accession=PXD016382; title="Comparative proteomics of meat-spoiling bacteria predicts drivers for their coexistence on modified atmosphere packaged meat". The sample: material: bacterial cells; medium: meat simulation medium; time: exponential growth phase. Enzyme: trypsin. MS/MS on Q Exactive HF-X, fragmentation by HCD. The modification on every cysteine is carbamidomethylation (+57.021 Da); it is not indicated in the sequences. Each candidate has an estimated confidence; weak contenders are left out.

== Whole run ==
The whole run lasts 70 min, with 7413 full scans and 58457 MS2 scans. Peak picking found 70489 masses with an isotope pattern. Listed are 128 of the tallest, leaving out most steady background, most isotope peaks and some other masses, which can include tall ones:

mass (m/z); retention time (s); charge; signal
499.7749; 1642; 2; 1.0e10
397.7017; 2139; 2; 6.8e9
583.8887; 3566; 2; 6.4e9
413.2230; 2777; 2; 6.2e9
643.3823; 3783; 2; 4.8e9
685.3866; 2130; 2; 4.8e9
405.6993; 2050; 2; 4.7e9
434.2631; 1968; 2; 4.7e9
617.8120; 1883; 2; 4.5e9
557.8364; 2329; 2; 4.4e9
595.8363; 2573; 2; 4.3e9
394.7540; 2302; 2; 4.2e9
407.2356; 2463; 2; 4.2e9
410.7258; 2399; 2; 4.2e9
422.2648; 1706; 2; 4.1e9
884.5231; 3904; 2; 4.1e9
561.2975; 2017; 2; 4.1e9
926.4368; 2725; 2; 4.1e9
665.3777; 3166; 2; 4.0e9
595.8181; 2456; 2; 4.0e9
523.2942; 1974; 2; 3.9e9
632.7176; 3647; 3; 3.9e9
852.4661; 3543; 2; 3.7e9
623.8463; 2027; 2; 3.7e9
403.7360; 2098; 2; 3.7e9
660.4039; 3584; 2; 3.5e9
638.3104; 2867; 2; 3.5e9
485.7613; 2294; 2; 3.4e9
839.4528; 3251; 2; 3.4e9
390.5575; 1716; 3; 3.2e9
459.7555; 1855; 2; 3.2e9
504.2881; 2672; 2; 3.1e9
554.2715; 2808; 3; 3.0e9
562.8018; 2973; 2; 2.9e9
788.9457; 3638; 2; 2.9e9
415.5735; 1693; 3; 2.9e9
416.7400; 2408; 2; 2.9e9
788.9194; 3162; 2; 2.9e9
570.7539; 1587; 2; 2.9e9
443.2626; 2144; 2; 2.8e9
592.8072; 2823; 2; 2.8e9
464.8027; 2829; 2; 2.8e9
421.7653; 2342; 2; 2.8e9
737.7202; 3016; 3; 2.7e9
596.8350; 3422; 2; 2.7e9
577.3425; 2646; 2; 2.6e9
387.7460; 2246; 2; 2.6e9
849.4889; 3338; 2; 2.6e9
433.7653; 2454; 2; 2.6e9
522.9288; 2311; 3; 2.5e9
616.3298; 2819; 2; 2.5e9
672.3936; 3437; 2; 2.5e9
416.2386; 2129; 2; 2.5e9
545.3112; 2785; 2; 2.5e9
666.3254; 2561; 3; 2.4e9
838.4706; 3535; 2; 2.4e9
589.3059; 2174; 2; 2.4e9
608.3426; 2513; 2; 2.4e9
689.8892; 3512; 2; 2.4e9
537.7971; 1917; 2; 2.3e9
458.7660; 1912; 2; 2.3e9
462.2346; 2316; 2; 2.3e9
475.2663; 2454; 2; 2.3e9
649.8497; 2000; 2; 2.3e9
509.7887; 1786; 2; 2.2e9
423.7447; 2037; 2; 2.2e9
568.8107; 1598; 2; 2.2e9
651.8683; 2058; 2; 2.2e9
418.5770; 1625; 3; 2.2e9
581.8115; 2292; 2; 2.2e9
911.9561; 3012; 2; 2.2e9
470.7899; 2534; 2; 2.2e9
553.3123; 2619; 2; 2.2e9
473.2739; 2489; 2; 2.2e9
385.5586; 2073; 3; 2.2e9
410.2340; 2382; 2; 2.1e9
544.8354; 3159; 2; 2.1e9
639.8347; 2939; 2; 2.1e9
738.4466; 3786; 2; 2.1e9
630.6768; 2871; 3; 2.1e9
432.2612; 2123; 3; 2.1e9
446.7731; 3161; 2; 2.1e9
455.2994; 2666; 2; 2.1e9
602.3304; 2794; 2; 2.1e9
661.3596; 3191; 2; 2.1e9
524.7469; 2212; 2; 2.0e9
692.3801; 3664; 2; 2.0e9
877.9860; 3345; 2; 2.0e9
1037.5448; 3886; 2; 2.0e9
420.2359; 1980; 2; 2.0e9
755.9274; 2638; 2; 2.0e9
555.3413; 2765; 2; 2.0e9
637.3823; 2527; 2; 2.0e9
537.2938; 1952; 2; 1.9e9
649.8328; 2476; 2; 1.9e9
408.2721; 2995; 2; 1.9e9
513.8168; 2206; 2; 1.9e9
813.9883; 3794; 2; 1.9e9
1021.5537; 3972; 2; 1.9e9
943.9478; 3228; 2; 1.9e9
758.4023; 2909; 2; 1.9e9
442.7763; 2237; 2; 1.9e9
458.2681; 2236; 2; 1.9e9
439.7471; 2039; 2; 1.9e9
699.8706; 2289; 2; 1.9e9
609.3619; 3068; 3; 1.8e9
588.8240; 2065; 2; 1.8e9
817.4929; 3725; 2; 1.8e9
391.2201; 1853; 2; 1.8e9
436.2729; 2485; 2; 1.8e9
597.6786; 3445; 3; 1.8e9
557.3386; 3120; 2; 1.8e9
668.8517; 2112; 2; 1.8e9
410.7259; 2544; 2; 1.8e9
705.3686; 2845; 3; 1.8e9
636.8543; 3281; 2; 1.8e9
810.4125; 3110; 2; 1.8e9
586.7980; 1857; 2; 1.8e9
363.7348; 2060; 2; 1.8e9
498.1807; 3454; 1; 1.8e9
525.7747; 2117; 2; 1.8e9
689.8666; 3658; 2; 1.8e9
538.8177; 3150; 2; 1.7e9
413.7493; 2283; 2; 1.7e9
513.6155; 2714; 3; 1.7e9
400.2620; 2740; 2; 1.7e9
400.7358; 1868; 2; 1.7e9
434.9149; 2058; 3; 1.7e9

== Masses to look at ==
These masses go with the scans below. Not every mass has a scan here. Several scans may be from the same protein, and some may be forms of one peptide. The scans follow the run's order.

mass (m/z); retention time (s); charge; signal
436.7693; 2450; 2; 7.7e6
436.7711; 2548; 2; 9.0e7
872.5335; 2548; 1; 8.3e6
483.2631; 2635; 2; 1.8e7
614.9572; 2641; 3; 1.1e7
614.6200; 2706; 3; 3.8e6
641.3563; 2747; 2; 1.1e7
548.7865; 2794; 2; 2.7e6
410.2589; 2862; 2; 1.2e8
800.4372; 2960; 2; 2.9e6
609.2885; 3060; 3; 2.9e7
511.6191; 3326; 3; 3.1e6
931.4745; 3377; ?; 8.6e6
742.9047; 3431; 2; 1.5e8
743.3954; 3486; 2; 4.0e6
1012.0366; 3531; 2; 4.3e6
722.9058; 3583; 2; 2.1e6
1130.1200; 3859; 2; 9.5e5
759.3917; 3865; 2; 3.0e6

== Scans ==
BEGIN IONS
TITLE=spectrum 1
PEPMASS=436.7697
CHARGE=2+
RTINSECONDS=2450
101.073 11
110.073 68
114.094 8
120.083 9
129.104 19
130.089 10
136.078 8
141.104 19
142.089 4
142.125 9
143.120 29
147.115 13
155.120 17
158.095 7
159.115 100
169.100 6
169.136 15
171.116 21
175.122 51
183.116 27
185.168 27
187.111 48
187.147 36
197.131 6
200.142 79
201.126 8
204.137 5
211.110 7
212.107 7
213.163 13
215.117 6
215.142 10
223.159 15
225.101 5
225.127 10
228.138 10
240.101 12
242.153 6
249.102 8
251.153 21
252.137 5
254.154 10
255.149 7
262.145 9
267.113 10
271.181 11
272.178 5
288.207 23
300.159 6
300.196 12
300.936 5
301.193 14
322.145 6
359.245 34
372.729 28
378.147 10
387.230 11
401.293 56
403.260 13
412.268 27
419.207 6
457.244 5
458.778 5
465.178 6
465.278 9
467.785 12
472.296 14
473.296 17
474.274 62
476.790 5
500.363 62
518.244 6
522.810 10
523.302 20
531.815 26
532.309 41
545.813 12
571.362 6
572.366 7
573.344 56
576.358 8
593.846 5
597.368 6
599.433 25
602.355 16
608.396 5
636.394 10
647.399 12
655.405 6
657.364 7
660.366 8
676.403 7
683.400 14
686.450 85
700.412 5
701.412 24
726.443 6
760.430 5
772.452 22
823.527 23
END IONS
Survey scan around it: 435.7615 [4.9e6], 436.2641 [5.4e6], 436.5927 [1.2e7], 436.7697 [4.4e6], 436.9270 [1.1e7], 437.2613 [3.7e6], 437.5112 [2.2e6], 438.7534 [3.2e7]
Match: SVIVN[+0.9840]ALR
Confidence: secure
Fragment ions:
y1: 175.122
y2: 288.207
y3: 359.245
y4: 474.274
y5: 573.344
b2: 187.111
b3: 300.196
y1-NH3: 158.095
y2-NH3: 271.181
y4-NH3: 457.244
b2-H2O: 169.100
a2: 159.115
int N[+0.9840]AL: 300.159

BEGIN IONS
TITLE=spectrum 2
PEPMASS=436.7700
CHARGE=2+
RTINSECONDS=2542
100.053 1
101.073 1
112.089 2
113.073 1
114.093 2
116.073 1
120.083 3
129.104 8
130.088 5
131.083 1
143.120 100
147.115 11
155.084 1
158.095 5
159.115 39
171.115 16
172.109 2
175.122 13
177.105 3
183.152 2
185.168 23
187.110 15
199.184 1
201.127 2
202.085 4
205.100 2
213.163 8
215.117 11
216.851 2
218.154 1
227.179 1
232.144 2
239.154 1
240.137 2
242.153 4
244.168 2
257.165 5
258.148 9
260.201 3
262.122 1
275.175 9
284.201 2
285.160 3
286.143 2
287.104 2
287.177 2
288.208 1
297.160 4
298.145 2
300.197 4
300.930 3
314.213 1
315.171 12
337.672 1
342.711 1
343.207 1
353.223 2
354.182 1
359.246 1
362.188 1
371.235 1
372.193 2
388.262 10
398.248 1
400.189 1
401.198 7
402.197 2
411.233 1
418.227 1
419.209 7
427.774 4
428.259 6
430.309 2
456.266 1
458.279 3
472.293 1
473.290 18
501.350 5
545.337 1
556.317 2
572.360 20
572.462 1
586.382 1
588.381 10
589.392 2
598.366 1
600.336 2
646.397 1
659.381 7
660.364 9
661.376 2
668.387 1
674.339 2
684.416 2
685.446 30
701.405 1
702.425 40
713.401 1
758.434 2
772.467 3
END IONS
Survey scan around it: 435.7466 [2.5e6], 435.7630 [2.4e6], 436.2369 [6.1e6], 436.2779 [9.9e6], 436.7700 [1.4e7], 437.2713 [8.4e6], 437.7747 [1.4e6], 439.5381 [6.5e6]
Match: GINSLLQK
Confidence: secure
Fragment ions:
y1: 147.115
y2: 275.175
y3: 388.262
y4: 501.350
y5: 588.381
y6: 702.425
b2: 171.115
b3: 285.160
b4: 372.193
b6: 598.366
y1-H2O: 129.104
y1-NH3: 130.088
y2-NH3: 258.148
y3-NH3: 371.235
y6-H2O: 684.416
y6-H2O++: 342.711
y6-NH3++: 343.207
b4-H2O: 354.182
a2: 143.120
a3: 257.165
precursor-NH3++: 428.259
int INS-H2O: 297.160
int SLL: 314.213
int INS: 315.171
imm(Q): 101.073
Probable second peptide in the scan: SVIVNALR (2+, m/z 436.28): y1 175.122, b2 187.110, y2 288.208, b3 300.197, y3 359.246, y4 473.290, y5 572.360, y6 685.446

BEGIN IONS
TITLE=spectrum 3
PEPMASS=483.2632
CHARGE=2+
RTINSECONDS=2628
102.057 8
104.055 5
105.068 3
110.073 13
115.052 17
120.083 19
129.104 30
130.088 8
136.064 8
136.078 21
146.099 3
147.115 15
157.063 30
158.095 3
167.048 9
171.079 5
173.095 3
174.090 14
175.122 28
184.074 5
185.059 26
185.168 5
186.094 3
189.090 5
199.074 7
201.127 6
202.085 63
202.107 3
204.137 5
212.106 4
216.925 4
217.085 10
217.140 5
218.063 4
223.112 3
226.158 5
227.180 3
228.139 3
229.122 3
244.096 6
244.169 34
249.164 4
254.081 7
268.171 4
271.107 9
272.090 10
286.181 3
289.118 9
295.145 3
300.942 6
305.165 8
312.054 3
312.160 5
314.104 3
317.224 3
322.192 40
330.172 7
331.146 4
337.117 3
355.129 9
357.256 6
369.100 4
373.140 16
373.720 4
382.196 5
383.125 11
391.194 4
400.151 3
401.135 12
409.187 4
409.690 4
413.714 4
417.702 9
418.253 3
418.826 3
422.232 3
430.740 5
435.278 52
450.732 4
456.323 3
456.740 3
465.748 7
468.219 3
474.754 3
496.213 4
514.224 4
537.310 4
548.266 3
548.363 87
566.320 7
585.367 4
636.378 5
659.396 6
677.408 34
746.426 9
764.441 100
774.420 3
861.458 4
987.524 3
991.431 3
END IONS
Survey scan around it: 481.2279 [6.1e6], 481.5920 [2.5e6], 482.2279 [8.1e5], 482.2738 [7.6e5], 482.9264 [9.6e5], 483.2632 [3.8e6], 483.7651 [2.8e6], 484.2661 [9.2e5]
Match: SNSELIFR
Confidence: secure
Fragment ions:
y1: 175.122
y2: 322.192
y3: 435.278
y4: 548.363
y5: 677.408
y6: 764.441
b2: 202.085
b3: 289.118
y1-NH3: 158.095
y2-NH3: 305.165
y3-NH3: 418.253
y5-H2O: 659.396
y6-H2O: 746.426
y6-H2O++: 373.720
y7-NH3: 861.458
y7-H2O++: 430.740
b2-H2O: 184.074
b2-NH3: 185.059
b3-H2O: 271.107
b3-NH3: 272.090
b4-H2O: 400.151
b4-NH3: 401.135
b5-NH3: 514.224
a2: 174.090
precursor-NH3++: 474.754
int SE-CO: 189.090
int SE-H2O: 199.074
int SE: 217.085
int LI: 227.180
int SEL-H2O: 312.160
int SEL: 330.172
imm(E): 102.057
imm(F): 120.083
Probable second peptide in the scan: CGIVGYIGK (2+, m/z 483.77): y1 147.115, y2 204.137, b2 218.063, y3 317.224, b3 331.146, y5 537.310, y6 636.378

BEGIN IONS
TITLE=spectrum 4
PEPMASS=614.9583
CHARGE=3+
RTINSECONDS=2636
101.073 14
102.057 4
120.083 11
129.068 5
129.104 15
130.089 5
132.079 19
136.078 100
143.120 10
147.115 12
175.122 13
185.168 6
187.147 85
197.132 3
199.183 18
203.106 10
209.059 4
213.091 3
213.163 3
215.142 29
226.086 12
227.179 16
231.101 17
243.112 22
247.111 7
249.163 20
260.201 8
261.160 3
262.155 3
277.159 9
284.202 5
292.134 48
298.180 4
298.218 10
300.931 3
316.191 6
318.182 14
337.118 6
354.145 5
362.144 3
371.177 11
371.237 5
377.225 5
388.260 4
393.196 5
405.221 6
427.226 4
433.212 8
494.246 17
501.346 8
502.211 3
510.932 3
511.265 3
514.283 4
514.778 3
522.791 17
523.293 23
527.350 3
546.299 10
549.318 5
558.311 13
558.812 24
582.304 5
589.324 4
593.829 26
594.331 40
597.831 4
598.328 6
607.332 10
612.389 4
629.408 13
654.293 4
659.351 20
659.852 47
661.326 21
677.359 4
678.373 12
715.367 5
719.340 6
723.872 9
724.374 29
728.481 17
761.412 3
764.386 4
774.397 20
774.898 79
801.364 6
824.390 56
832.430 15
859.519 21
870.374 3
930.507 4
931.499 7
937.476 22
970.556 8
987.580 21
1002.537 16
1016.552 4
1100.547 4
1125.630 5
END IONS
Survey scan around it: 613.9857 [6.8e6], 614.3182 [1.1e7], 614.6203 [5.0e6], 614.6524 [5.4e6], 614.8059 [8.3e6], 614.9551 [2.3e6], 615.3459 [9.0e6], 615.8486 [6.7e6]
Match: SAGHSVDFSEM[+15.9949]ALTMSR at M+1
Confidence: probable
Fragment ions:
y1: 175.122
y2: 262.155
y3: 393.196
y4: 494.246
y5: 607.332
y6: 678.373
b7: 654.293
b8: 801.364
y5-H2O: 589.324
y7-CH4SO: 761.412
imm(E): 102.057
imm(F): 120.083

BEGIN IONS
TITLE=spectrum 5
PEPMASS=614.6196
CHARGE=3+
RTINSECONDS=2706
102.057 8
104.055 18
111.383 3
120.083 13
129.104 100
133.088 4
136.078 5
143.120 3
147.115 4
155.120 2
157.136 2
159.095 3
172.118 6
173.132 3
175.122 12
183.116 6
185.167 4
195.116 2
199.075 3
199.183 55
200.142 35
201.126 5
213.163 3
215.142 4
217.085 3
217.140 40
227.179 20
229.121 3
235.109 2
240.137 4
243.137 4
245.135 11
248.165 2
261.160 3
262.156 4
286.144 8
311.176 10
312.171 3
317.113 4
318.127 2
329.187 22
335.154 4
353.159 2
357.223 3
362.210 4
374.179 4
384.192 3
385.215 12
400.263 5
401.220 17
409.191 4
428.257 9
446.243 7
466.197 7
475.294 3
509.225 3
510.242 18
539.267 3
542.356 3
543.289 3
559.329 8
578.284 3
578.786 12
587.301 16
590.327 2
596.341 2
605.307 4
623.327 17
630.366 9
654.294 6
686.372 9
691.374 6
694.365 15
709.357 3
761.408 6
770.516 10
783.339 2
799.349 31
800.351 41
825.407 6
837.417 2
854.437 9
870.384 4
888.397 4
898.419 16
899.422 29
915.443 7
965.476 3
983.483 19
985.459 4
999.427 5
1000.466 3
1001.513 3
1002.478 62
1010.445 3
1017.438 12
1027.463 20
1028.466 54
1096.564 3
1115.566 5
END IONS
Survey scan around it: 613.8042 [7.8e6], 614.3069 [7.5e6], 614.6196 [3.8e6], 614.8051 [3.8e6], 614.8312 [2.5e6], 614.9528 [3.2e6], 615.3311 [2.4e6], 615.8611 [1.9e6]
Match: SAGHSVDFSEMALTM[+15.9949]SR
Confidence: probable
Fragment ions:
y1: 175.122
y2: 262.156
y3: 409.191
y4: 510.242
y5: 623.327
y5++: 312.171
y6: 694.365
y7: 825.407
b4: 353.159
b6: 539.267
b7: 654.294
b9: 888.397
b10: 1017.438
b10++: 509.225
y4-CH4SO: 446.243
y5-CH4SO: 559.329
y6-CH4SO: 630.366
y7-CH4SO: 761.408
b4-H2O: 335.154
b9-H2O: 870.384
b10-H2O: 999.427
imm(E): 102.057
imm(M): 104.055
imm(F): 120.083
Probable second peptide in the scan: MIEYTDLTGGK (2+, m/z 614.31): y1 147.115, b2 245.135, y3 261.160, y4 362.210, b3 374.179, y5 475.294, y6 590.327, y7 691.374, y8 854.437, y9 983.483, y10 1096.564

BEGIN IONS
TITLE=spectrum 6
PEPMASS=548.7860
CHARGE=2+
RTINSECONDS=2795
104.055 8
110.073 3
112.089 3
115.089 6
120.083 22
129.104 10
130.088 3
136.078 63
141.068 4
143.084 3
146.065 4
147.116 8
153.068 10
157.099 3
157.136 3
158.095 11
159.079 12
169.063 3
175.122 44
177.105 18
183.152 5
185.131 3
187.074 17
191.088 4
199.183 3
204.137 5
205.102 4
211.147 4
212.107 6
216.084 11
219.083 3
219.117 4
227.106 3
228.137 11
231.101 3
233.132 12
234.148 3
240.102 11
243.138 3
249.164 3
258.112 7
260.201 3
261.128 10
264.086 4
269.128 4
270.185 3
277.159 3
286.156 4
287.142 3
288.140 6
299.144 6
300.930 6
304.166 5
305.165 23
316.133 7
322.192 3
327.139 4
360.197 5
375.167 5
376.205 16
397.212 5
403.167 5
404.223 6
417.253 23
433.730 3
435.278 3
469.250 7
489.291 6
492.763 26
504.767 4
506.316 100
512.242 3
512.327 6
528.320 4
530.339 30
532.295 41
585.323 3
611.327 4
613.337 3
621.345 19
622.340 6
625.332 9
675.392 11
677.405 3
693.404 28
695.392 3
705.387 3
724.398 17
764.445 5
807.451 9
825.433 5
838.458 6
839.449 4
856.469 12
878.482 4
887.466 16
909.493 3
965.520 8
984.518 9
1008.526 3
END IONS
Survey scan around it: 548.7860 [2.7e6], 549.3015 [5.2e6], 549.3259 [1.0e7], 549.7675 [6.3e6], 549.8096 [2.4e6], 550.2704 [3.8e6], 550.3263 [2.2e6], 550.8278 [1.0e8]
Against scan 3, the neutral mass is about 131.05 Da heavier. Shared peaks include that scan's y1, y2, y3, y5 and y6.
Match: MSNSELIFR
Confidence: probable
Fragment ions:
y1: 175.122
y2: 322.192
y3: 435.278
y5: 677.405
y6: 764.445
y7: 878.482
y8: 965.520
b2: 219.083
y1-NH3: 158.095
y2-NH3: 305.165
a2: 191.088
imm(M): 104.055
imm(R-NH3): 112.089
imm(F): 120.083

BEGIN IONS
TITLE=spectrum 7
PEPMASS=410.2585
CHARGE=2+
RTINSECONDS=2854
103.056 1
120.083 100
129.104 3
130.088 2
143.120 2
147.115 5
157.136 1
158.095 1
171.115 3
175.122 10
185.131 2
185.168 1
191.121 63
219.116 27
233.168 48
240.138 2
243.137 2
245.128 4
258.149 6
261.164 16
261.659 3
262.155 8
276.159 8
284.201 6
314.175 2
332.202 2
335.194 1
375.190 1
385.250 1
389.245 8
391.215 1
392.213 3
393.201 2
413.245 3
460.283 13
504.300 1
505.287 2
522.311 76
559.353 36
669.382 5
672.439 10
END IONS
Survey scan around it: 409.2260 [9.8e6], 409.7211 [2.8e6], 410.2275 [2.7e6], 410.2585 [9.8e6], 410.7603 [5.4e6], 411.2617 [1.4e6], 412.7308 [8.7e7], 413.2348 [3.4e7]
Match: FLVALEK
Confidence: uncertain
Not ruled out: FLVAIEK (outside chance)
Fragment ions under the best match:
y1: 147.115
y2: 276.159
y3: 389.245
y4: 460.283
y5: 559.353
y6: 672.439
b2: 261.164
y1-H2O: 129.104
y1-NH3: 130.088
y2-H2O: 258.149
a2: 233.168
int VA-CO: 143.120
int AL-CO: 157.136
int VA: 171.115
int AL: 185.131
int LE: 243.137
int LVA: 284.201
int ALE: 314.175
int VALE: 413.245
imm(F): 120.083

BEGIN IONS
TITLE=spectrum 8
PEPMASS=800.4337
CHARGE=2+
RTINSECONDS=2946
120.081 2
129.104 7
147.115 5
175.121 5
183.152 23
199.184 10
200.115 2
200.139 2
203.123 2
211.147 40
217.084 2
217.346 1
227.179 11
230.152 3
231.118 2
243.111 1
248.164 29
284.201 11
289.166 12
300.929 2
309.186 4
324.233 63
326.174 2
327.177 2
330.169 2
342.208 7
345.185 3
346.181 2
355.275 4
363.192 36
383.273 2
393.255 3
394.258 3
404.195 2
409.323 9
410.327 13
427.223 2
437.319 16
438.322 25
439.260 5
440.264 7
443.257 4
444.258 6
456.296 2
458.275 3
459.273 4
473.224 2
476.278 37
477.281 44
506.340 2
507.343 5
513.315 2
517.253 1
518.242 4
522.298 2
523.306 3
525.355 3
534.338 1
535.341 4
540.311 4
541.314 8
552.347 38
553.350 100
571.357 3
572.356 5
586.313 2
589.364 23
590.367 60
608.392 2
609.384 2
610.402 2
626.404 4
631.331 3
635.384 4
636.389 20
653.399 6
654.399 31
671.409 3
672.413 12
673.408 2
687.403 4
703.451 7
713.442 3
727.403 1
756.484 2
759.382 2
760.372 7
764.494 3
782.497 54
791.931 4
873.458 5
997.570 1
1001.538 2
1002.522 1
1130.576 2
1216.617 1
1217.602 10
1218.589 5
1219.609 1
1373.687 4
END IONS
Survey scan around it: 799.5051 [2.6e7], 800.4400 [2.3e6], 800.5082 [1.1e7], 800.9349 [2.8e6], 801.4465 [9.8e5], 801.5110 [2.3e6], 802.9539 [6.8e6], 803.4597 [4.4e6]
Match: LLGVSEQIEINN[+0.9840]NR
Confidence: favoured
Fragment ions:
y1: 175.121
y2: 289.166
y3: 404.195
y4: 518.242
y5: 631.331
y6: 760.372
y7: 873.458
y10: 1217.602
y12: 1373.687
b2: 227.179
b3: 284.201
b4: 383.273
b7: 727.403
a2: 199.184
a4: 355.275

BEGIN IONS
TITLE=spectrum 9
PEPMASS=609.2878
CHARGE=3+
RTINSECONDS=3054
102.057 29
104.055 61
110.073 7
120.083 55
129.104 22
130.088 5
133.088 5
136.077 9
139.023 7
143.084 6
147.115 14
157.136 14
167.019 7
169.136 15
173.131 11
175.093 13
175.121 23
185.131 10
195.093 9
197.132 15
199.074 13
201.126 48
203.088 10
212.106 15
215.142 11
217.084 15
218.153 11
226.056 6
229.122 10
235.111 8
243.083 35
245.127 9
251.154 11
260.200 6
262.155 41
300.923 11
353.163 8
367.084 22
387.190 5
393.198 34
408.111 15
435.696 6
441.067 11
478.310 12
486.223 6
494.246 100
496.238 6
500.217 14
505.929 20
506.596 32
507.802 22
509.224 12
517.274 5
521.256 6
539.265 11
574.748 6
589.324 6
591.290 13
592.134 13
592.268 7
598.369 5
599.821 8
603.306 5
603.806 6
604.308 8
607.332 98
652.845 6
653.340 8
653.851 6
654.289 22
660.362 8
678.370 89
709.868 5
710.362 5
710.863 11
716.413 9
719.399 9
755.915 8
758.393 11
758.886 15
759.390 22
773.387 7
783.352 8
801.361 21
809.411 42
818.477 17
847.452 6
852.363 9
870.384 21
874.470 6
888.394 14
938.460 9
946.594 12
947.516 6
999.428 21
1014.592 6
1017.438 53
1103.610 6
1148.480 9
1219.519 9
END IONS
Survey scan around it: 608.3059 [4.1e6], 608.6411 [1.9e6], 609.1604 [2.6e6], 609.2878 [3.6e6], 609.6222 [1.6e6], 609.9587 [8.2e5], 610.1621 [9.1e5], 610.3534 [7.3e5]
Relative to scan 5, this peptide measures about 16.00 Da lighter. Recurring here: scan 5's b4, b6, b7, b9, b10, b10++, y1 and y2. Shifted by that mass: that scan's y3 to 393.198, y4 to 494.246, y5 to 607.332, y6 to 678.370, y7 to 809.411.
Match: SAGHSVDFSEMALTMSR
Confidence: secure
Fragment ions:
y1: 175.121
y2: 262.155
y3: 393.198
y4: 494.246
y5: 607.332
y6: 678.370
y7: 809.411
y8: 938.460
b4: 353.163
b6: 539.265
b7: 654.289
b8: 801.361
b9: 888.394
b10: 1017.438
b10++: 509.224
b11: 1148.480
b11++: 574.748
b12: 1219.519
y2-NH3: 245.127
y5-H2O: 589.324
y6-H2O: 660.362
b6-H2O: 521.256
b8-H2O: 783.352
b9-H2O: 870.384
b9-H2O++: 435.696
b10-H2O: 999.428
b10-H2O++: 500.217
int AL-CO: 157.136
int MA-CO: 175.093
int AL: 185.131
int LT-H2O: 197.132
int SE-H2O: 199.074
int MA: 203.088
int LT: 215.142
int SE: 217.084
int FS: 235.111
imm(E): 102.057
imm(M): 104.055
imm(H): 110.073
imm(F): 120.083

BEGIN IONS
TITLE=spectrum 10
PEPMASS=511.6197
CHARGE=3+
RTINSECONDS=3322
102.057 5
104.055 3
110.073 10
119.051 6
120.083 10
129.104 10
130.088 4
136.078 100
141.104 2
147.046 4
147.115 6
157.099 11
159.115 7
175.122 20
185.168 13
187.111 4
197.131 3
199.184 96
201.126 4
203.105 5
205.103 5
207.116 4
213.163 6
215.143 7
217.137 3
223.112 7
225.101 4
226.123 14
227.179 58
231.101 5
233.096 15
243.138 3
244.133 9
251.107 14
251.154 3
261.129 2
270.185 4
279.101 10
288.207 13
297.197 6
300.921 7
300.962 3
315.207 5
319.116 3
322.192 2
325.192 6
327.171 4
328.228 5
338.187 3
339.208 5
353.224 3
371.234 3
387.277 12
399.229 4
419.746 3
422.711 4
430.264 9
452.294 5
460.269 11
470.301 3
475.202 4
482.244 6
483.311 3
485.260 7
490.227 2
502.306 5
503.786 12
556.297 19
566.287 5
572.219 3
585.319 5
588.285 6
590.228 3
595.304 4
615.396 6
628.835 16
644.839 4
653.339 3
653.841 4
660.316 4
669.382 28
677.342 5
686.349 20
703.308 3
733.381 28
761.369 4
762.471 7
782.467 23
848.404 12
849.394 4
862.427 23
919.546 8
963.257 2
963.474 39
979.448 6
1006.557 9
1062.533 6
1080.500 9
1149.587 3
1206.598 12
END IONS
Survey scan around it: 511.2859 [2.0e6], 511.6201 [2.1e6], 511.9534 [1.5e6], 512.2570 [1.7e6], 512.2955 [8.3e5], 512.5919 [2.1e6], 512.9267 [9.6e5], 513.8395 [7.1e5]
Match: ILLLTMSTFDNHK
Confidence: secure
Fragment ions:
y1: 147.115
y5: 660.316
y6: 761.369
y7: 848.404
y8: 979.448
y8++: 490.227
y9: 1080.500
y11++: 653.841
b2: 227.179
y1-H2O: 129.104
y1-NH3: 130.088
y10-H2O++: 588.285
y11-H2O++: 644.839
a2: 199.184
int LLT: 328.228
imm(M): 104.055
imm(H): 110.073
imm(F): 120.083
Probable second peptide in the scan: YDSYSHLLAYFR (3+, m/z 512.26): y1 175.122, b2 279.101, y2 322.192, y3 485.260, y4 556.297, y5 669.382, y6 782.467, y8 1006.557

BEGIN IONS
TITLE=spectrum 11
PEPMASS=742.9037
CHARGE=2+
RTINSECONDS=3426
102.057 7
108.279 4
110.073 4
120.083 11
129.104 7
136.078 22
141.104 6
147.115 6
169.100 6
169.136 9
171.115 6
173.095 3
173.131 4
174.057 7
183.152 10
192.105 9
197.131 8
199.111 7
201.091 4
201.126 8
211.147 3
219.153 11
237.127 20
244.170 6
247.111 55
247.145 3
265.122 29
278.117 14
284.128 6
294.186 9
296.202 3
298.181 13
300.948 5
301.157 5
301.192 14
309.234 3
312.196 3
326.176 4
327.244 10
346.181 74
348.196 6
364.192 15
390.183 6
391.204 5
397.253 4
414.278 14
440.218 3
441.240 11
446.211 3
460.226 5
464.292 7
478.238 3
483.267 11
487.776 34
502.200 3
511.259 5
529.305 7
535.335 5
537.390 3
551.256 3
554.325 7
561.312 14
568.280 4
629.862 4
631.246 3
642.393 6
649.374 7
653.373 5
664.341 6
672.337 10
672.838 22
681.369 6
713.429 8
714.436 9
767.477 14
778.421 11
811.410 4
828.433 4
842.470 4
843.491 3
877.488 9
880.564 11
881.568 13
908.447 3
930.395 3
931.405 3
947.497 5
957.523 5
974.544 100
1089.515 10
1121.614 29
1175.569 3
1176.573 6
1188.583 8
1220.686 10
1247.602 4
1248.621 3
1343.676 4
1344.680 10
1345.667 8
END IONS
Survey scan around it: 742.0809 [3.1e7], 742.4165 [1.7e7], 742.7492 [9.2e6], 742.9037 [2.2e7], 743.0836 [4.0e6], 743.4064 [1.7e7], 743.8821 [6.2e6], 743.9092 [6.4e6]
Match: YTVFPVENAGIFK
Confidence: secure
Fragment ions:
y1: 147.115
y2: 294.186
y4: 464.292
y5: 535.335
y6: 649.374
y7: 778.421
y8: 877.488
y9: 974.544
y9++: 487.776
y10: 1121.614
y10++: 561.312
y11: 1220.686
b2: 265.122
b3: 364.192
b4: 511.259
y1-H2O: 129.104
y9-NH3: 957.523
b2-H2O: 247.111
b3-H2O: 346.181
a2: 237.127
a4: 483.267
int PV-CO: 169.136
int GI: 171.115
int TV-CO: 173.131
int PV: 197.131
int TV: 201.126
int VF-CO: 219.153
int VF: 247.145
int PVE: 326.176
int TVF: 348.196
int PVEN: 440.218
int PVENAG: 568.280
imm(E): 102.057
imm(F): 120.083
imm(Y): 136.078

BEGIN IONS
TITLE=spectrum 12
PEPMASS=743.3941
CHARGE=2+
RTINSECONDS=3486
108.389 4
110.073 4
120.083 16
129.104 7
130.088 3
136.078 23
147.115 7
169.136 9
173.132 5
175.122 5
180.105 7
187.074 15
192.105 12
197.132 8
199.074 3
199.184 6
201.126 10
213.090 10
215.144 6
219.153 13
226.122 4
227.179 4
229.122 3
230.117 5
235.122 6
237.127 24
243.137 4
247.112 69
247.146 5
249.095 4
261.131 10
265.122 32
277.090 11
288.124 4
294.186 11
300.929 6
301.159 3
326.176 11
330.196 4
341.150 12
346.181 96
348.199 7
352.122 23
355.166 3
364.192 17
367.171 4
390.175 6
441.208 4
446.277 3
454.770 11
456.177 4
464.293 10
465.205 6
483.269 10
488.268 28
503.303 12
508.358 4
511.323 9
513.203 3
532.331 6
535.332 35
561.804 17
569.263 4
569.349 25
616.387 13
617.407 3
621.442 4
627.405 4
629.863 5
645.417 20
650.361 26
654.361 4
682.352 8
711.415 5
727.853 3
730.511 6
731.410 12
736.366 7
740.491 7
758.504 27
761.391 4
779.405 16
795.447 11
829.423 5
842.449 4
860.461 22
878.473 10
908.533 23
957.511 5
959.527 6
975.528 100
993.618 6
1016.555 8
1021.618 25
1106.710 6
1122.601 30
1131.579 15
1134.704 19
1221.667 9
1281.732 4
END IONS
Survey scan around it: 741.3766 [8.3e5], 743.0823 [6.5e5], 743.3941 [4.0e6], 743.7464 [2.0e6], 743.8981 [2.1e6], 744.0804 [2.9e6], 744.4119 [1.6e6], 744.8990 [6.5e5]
Against scan 11, this peptide measures about 0.98 Da heavier. Shared peaks include that scan's b2, b3, y1, y2, y4 and y5. Shifted by that mass, divided by the ion's charge: that scan's y6 to 650.361, y7 to 779.405, y8 to 878.473, y9 to 975.528, y9++ to 488.268.
Match: YTVFPVEN[+0.9840]AGIFK
Confidence: secure
Fragment ions:
y1: 147.115
y2: 294.186
y4: 464.293
y5: 535.332
y6: 650.361
y7: 779.405
y8: 878.473
y9: 975.528
y9++: 488.268
y10: 1122.601
y10++: 561.804
y11: 1221.667
b2: 265.122
b3: 364.192
y1-H2O: 129.104
y1-NH3: 130.088
y7-H2O: 761.391
y8-H2O: 860.461
y9-H2O: 957.511
b2-H2O: 247.112
b3-H2O: 346.181
a2: 237.127
int PV-CO: 169.136
int TV-CO: 173.132
int N[+0.9840]A: 187.074
int PV: 197.132
int TV: 201.126
int VF-CO: 219.153
int VE: 229.122
int VF: 247.146
int PVE: 326.176
int TVF: 348.199
int PVEN[+0.9840]: 441.208
int PVEN[+0.9840]AG: 569.263
imm(F): 120.083
imm(Y): 136.078

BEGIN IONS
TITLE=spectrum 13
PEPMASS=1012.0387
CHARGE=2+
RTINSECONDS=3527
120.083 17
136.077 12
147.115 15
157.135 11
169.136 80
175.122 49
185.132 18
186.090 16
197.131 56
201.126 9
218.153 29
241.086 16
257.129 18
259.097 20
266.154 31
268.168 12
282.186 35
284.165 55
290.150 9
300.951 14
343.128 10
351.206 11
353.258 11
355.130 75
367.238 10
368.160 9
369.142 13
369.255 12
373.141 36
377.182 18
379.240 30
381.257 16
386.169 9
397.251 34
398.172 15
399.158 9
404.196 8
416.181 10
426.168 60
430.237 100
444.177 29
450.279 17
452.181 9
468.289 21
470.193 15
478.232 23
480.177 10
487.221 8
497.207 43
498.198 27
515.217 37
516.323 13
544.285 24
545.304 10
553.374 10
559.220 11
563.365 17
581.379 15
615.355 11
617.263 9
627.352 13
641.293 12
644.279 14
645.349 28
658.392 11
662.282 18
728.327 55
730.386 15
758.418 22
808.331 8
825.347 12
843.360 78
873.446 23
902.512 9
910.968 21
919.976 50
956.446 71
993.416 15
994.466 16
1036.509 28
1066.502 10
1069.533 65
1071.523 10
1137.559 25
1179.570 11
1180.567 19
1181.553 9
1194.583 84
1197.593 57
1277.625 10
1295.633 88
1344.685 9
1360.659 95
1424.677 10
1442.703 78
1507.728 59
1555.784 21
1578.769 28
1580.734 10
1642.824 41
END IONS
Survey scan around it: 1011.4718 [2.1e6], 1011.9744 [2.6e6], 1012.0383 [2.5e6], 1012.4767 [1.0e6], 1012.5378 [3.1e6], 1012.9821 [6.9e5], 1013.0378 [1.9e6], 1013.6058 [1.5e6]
Match: IAPVSLFTGTYDITNPDAK
Confidence: secure
Fragment ions:
y1: 147.115
y2: 218.153
y4: 430.237
y5: 544.285
y7: 758.418
y8: 873.446
y9: 1036.509
y10: 1137.559
y11: 1194.583
y12: 1295.633
y13: 1442.703
y14: 1555.784
y15: 1642.824
y17++: 919.976
b2: 185.132
b3: 282.186
b4: 381.257
b5: 468.289
b6: 581.379
y2-NH3: 201.126
y12-H2O: 1277.625
y17-H2O++: 910.968
b5-H2O: 450.279
b6-H2O: 563.365
a2: 157.135
a4: 353.258
int PVS-H2O: 266.154
int APV: 268.168
int PVS: 284.165
int PVSL: 397.251
int NPDA: 398.172
imm(F): 120.083
imm(Y): 136.077
Probable second peptide in the scan: EENAAFYQLIDSYTSDR (2+, m/z 1011.48): y1 175.122, b2 259.097, y2 290.150, b3 373.141, y3 377.182, b4 444.177, y4 478.232, b5 515.217, y7 843.360, y8 956.446, b9 1066.502, y9 1069.533, y10 1197.593, y11 1360.659, y12 1507.728, y13 1578.769

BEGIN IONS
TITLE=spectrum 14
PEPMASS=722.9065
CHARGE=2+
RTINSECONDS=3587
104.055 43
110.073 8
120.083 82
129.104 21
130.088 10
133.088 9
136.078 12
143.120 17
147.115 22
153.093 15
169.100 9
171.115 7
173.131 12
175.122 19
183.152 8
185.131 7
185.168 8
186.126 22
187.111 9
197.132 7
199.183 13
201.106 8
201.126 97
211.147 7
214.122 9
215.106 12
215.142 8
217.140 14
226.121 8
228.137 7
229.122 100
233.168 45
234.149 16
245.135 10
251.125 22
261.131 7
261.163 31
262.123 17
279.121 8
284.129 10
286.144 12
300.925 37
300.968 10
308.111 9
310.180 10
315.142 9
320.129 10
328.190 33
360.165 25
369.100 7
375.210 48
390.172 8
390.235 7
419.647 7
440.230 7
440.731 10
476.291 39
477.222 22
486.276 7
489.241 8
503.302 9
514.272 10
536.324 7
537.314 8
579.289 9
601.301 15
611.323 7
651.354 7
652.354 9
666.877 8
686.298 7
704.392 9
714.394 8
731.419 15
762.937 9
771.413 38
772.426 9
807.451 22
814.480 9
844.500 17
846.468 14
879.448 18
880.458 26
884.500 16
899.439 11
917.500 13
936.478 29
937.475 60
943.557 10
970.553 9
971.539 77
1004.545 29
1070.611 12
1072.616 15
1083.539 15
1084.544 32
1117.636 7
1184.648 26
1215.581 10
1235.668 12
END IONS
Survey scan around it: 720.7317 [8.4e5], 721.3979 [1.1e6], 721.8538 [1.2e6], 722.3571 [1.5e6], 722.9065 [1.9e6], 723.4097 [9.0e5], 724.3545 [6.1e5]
Match: IFNVSLGISGFYK
Confidence: secure
Fragment ions:
y1: 147.115
y2: 310.180
y4: 514.272
y5: 601.301
y6: 714.394
y7: 771.413
y8: 884.500
y9: 971.539
y10: 1070.611
y11: 1184.648
b2: 261.163
b3: 375.210
b7: 731.419
b8: 844.500
y1-H2O: 129.104
y1-NH3: 130.088
b10-H2O: 970.553
a2: 233.168
imm(F): 120.083
imm(Y): 136.078
Probable second peptide in the scan: DIMFGPMNFGVSK (2+, m/z 721.85): b2 229.122, y2 234.149, b3 360.165, y5 537.314, y6 651.354, y8 879.448, y9 936.478, y10 1083.539

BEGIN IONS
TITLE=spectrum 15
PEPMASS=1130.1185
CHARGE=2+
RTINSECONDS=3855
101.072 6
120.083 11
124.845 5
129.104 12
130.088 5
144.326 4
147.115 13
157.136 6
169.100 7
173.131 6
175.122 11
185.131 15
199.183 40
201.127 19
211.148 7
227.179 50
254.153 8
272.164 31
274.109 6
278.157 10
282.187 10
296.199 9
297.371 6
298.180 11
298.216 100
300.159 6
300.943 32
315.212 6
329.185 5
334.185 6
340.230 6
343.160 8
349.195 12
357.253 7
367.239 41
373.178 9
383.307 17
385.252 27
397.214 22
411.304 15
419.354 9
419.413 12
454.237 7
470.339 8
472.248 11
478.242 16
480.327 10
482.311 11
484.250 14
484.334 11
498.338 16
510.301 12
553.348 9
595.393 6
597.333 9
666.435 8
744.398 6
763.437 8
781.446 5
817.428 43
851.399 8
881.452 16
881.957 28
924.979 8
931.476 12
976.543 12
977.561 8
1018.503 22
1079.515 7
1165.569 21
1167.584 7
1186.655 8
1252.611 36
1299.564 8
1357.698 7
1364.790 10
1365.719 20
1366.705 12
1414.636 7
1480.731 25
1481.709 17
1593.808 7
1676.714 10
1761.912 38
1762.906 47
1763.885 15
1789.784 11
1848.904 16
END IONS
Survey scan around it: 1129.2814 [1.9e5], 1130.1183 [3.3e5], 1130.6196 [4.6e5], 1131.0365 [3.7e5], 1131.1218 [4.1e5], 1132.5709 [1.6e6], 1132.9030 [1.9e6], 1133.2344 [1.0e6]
Match: IIALSPALDLSFSNPEIEAMK
Confidence: secure
Fragment ions:
y1: 147.115
y2: 278.157
y3: 349.195
y4: 478.242
y7: 817.428
y8: 931.476
y9: 1018.503
y10: 1165.569
y11: 1252.611
y13: 1480.731
y14: 1593.808
y16: 1761.912
y16++: 881.452
y17++: 924.979
b2: 227.179
b3: 298.216
b4: 411.304
b5: 498.338
b6: 595.393
b7: 666.435
y1-H2O: 129.104
y1-NH3: 130.088
b5-H2O: 480.327
a2: 199.183
a4: 383.307
a5: 470.339
int ALS-H2O: 254.153
int ALS: 272.164
int PAL: 282.187
int LSP: 298.180
int ALD: 300.159
int IALS: 385.252
int PALD: 397.214
int NPEI: 454.237
int PALDL: 510.301
int PALDLS: 597.333
imm(F): 120.083
y16++ M+1: 881.957
y16 M+1: 1762.906

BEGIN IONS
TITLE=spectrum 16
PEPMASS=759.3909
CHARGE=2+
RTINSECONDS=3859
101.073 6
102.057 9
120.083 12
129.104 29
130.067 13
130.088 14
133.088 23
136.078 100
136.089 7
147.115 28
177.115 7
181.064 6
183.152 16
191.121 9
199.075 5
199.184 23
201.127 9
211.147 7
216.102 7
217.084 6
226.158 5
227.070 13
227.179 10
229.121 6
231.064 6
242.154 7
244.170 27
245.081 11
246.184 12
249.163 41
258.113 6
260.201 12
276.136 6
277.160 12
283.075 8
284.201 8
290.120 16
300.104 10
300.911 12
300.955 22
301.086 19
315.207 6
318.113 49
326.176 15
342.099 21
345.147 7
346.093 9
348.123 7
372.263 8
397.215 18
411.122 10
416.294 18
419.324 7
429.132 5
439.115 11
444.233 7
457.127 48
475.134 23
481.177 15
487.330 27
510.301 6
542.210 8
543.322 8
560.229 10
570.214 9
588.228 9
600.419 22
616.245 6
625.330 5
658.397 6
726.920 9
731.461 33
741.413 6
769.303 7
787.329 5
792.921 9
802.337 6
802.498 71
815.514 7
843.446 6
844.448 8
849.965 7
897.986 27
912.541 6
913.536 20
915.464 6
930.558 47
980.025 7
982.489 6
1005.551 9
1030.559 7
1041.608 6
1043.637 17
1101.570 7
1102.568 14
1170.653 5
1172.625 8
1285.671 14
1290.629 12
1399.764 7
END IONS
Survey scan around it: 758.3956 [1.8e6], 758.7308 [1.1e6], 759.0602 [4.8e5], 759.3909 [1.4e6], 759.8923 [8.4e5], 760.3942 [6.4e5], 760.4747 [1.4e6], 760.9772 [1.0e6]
Match: EDDDLQAMIAGLVK
Confidence: secure
Fragment ions:
y1: 147.115
y2: 246.184
y4: 416.294
y5: 487.330
y6: 600.419
y7: 731.461
y8: 802.498
y9: 930.558
y10: 1043.637
b2: 245.081
b4: 475.134
b5: 588.228
b7: 787.329
y1-H2O: 129.104
y1-NH3: 130.088
y9-NH3: 913.536
b2-H2O: 227.070
b3-H2O: 342.099
b4-H2O: 457.127
b5-H2O: 570.214
b7-H2O: 769.303
a1: 102.057
a2: 217.084
a5: 560.229
int IAG: 242.154
int DDD: 346.093
int LQAM: 444.233
imm(Q): 101.073

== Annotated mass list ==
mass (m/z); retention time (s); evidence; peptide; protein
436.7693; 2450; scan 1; SVIVN[+0.9840]ALR; codY
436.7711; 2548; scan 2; GINSLLQK; codY
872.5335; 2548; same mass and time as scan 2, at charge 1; GINSLLQK; codY
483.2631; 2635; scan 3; SNSELIFR; N-acetyltransferase (A0A1D2LUK0)
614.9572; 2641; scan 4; SAGHSVDFSEM[+15.9949]ALTMSR at M+1; codY
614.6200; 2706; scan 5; SAGHSVDFSEMALTM[+15.9949]SR; codY
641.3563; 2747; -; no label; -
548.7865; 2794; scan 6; MSNSELIFR; N-acetyltransferase (A0A1D2LUK0)
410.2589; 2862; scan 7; FLVALEK (I or L uncertain); codY
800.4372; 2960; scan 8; LLGVSEQIEINN[+0.9840]NR (uncertain); codY, if the peptide is right
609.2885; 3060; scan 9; SAGHSVDFSEMALTMSR; codY
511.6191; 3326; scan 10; ILLLTMSTFDNHK; Endonuclease GajA/Old nuclease/RecF-like AAA domain-containing protein (A0A1D2LT89)
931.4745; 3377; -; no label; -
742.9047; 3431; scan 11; YTVFPVENAGIFK; codY
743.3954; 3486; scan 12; YTVFPVEN[+0.9840]AGIFK; codY
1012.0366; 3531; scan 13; IAPVSLFTGTYDITNPDAK; Putative Esterase/lipase (A0A2X0QE42)
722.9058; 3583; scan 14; IFNVSLGISGFYK; Endonuclease GajA/Old nuclease/RecF-like AAA domain-containing protein (A0A1D2LT89)
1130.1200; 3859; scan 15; IIALSPALDLSFSNPEIEAMK; Putative Esterase/lipase (A0A2X0QE42)
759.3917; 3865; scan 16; EDDDLQAMIAGLVK; Metal-independent alpha-mannosidase (A0A2X0QHU9)

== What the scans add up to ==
- Scans 1, 2, 4, 5, 7, 9, 11 and 12: 5 peptides of Global transcriptional regulator CodY (codY, A0A1D2KW56). These scans cover residues 11-35, 97-109, 217-224 and 251-257 of its 260 residues. Scan 8 may belong here too.
- Scans 3 and 6: 2 peptides of N-acetyltransferase (CNY62_00750, A0A1D2LUK0). These scans cover residues 1-9 of its 165 residues.
- Scans 10 and 14: 2 peptides of Endonuclease GajA/Old nuclease/RecF-like AAA domain-containing protein (CNY62_01350, A0A1D2LT89). These scans cover residues 220-232 and 442-454 of its 490 residues.
- Scans 13 and 15: 2 peptides of Putative Esterase/lipase (BTBSAS_120032, A0A2X0QE42). These scans cover residues 174-194 and 233-251 of its 303 residues.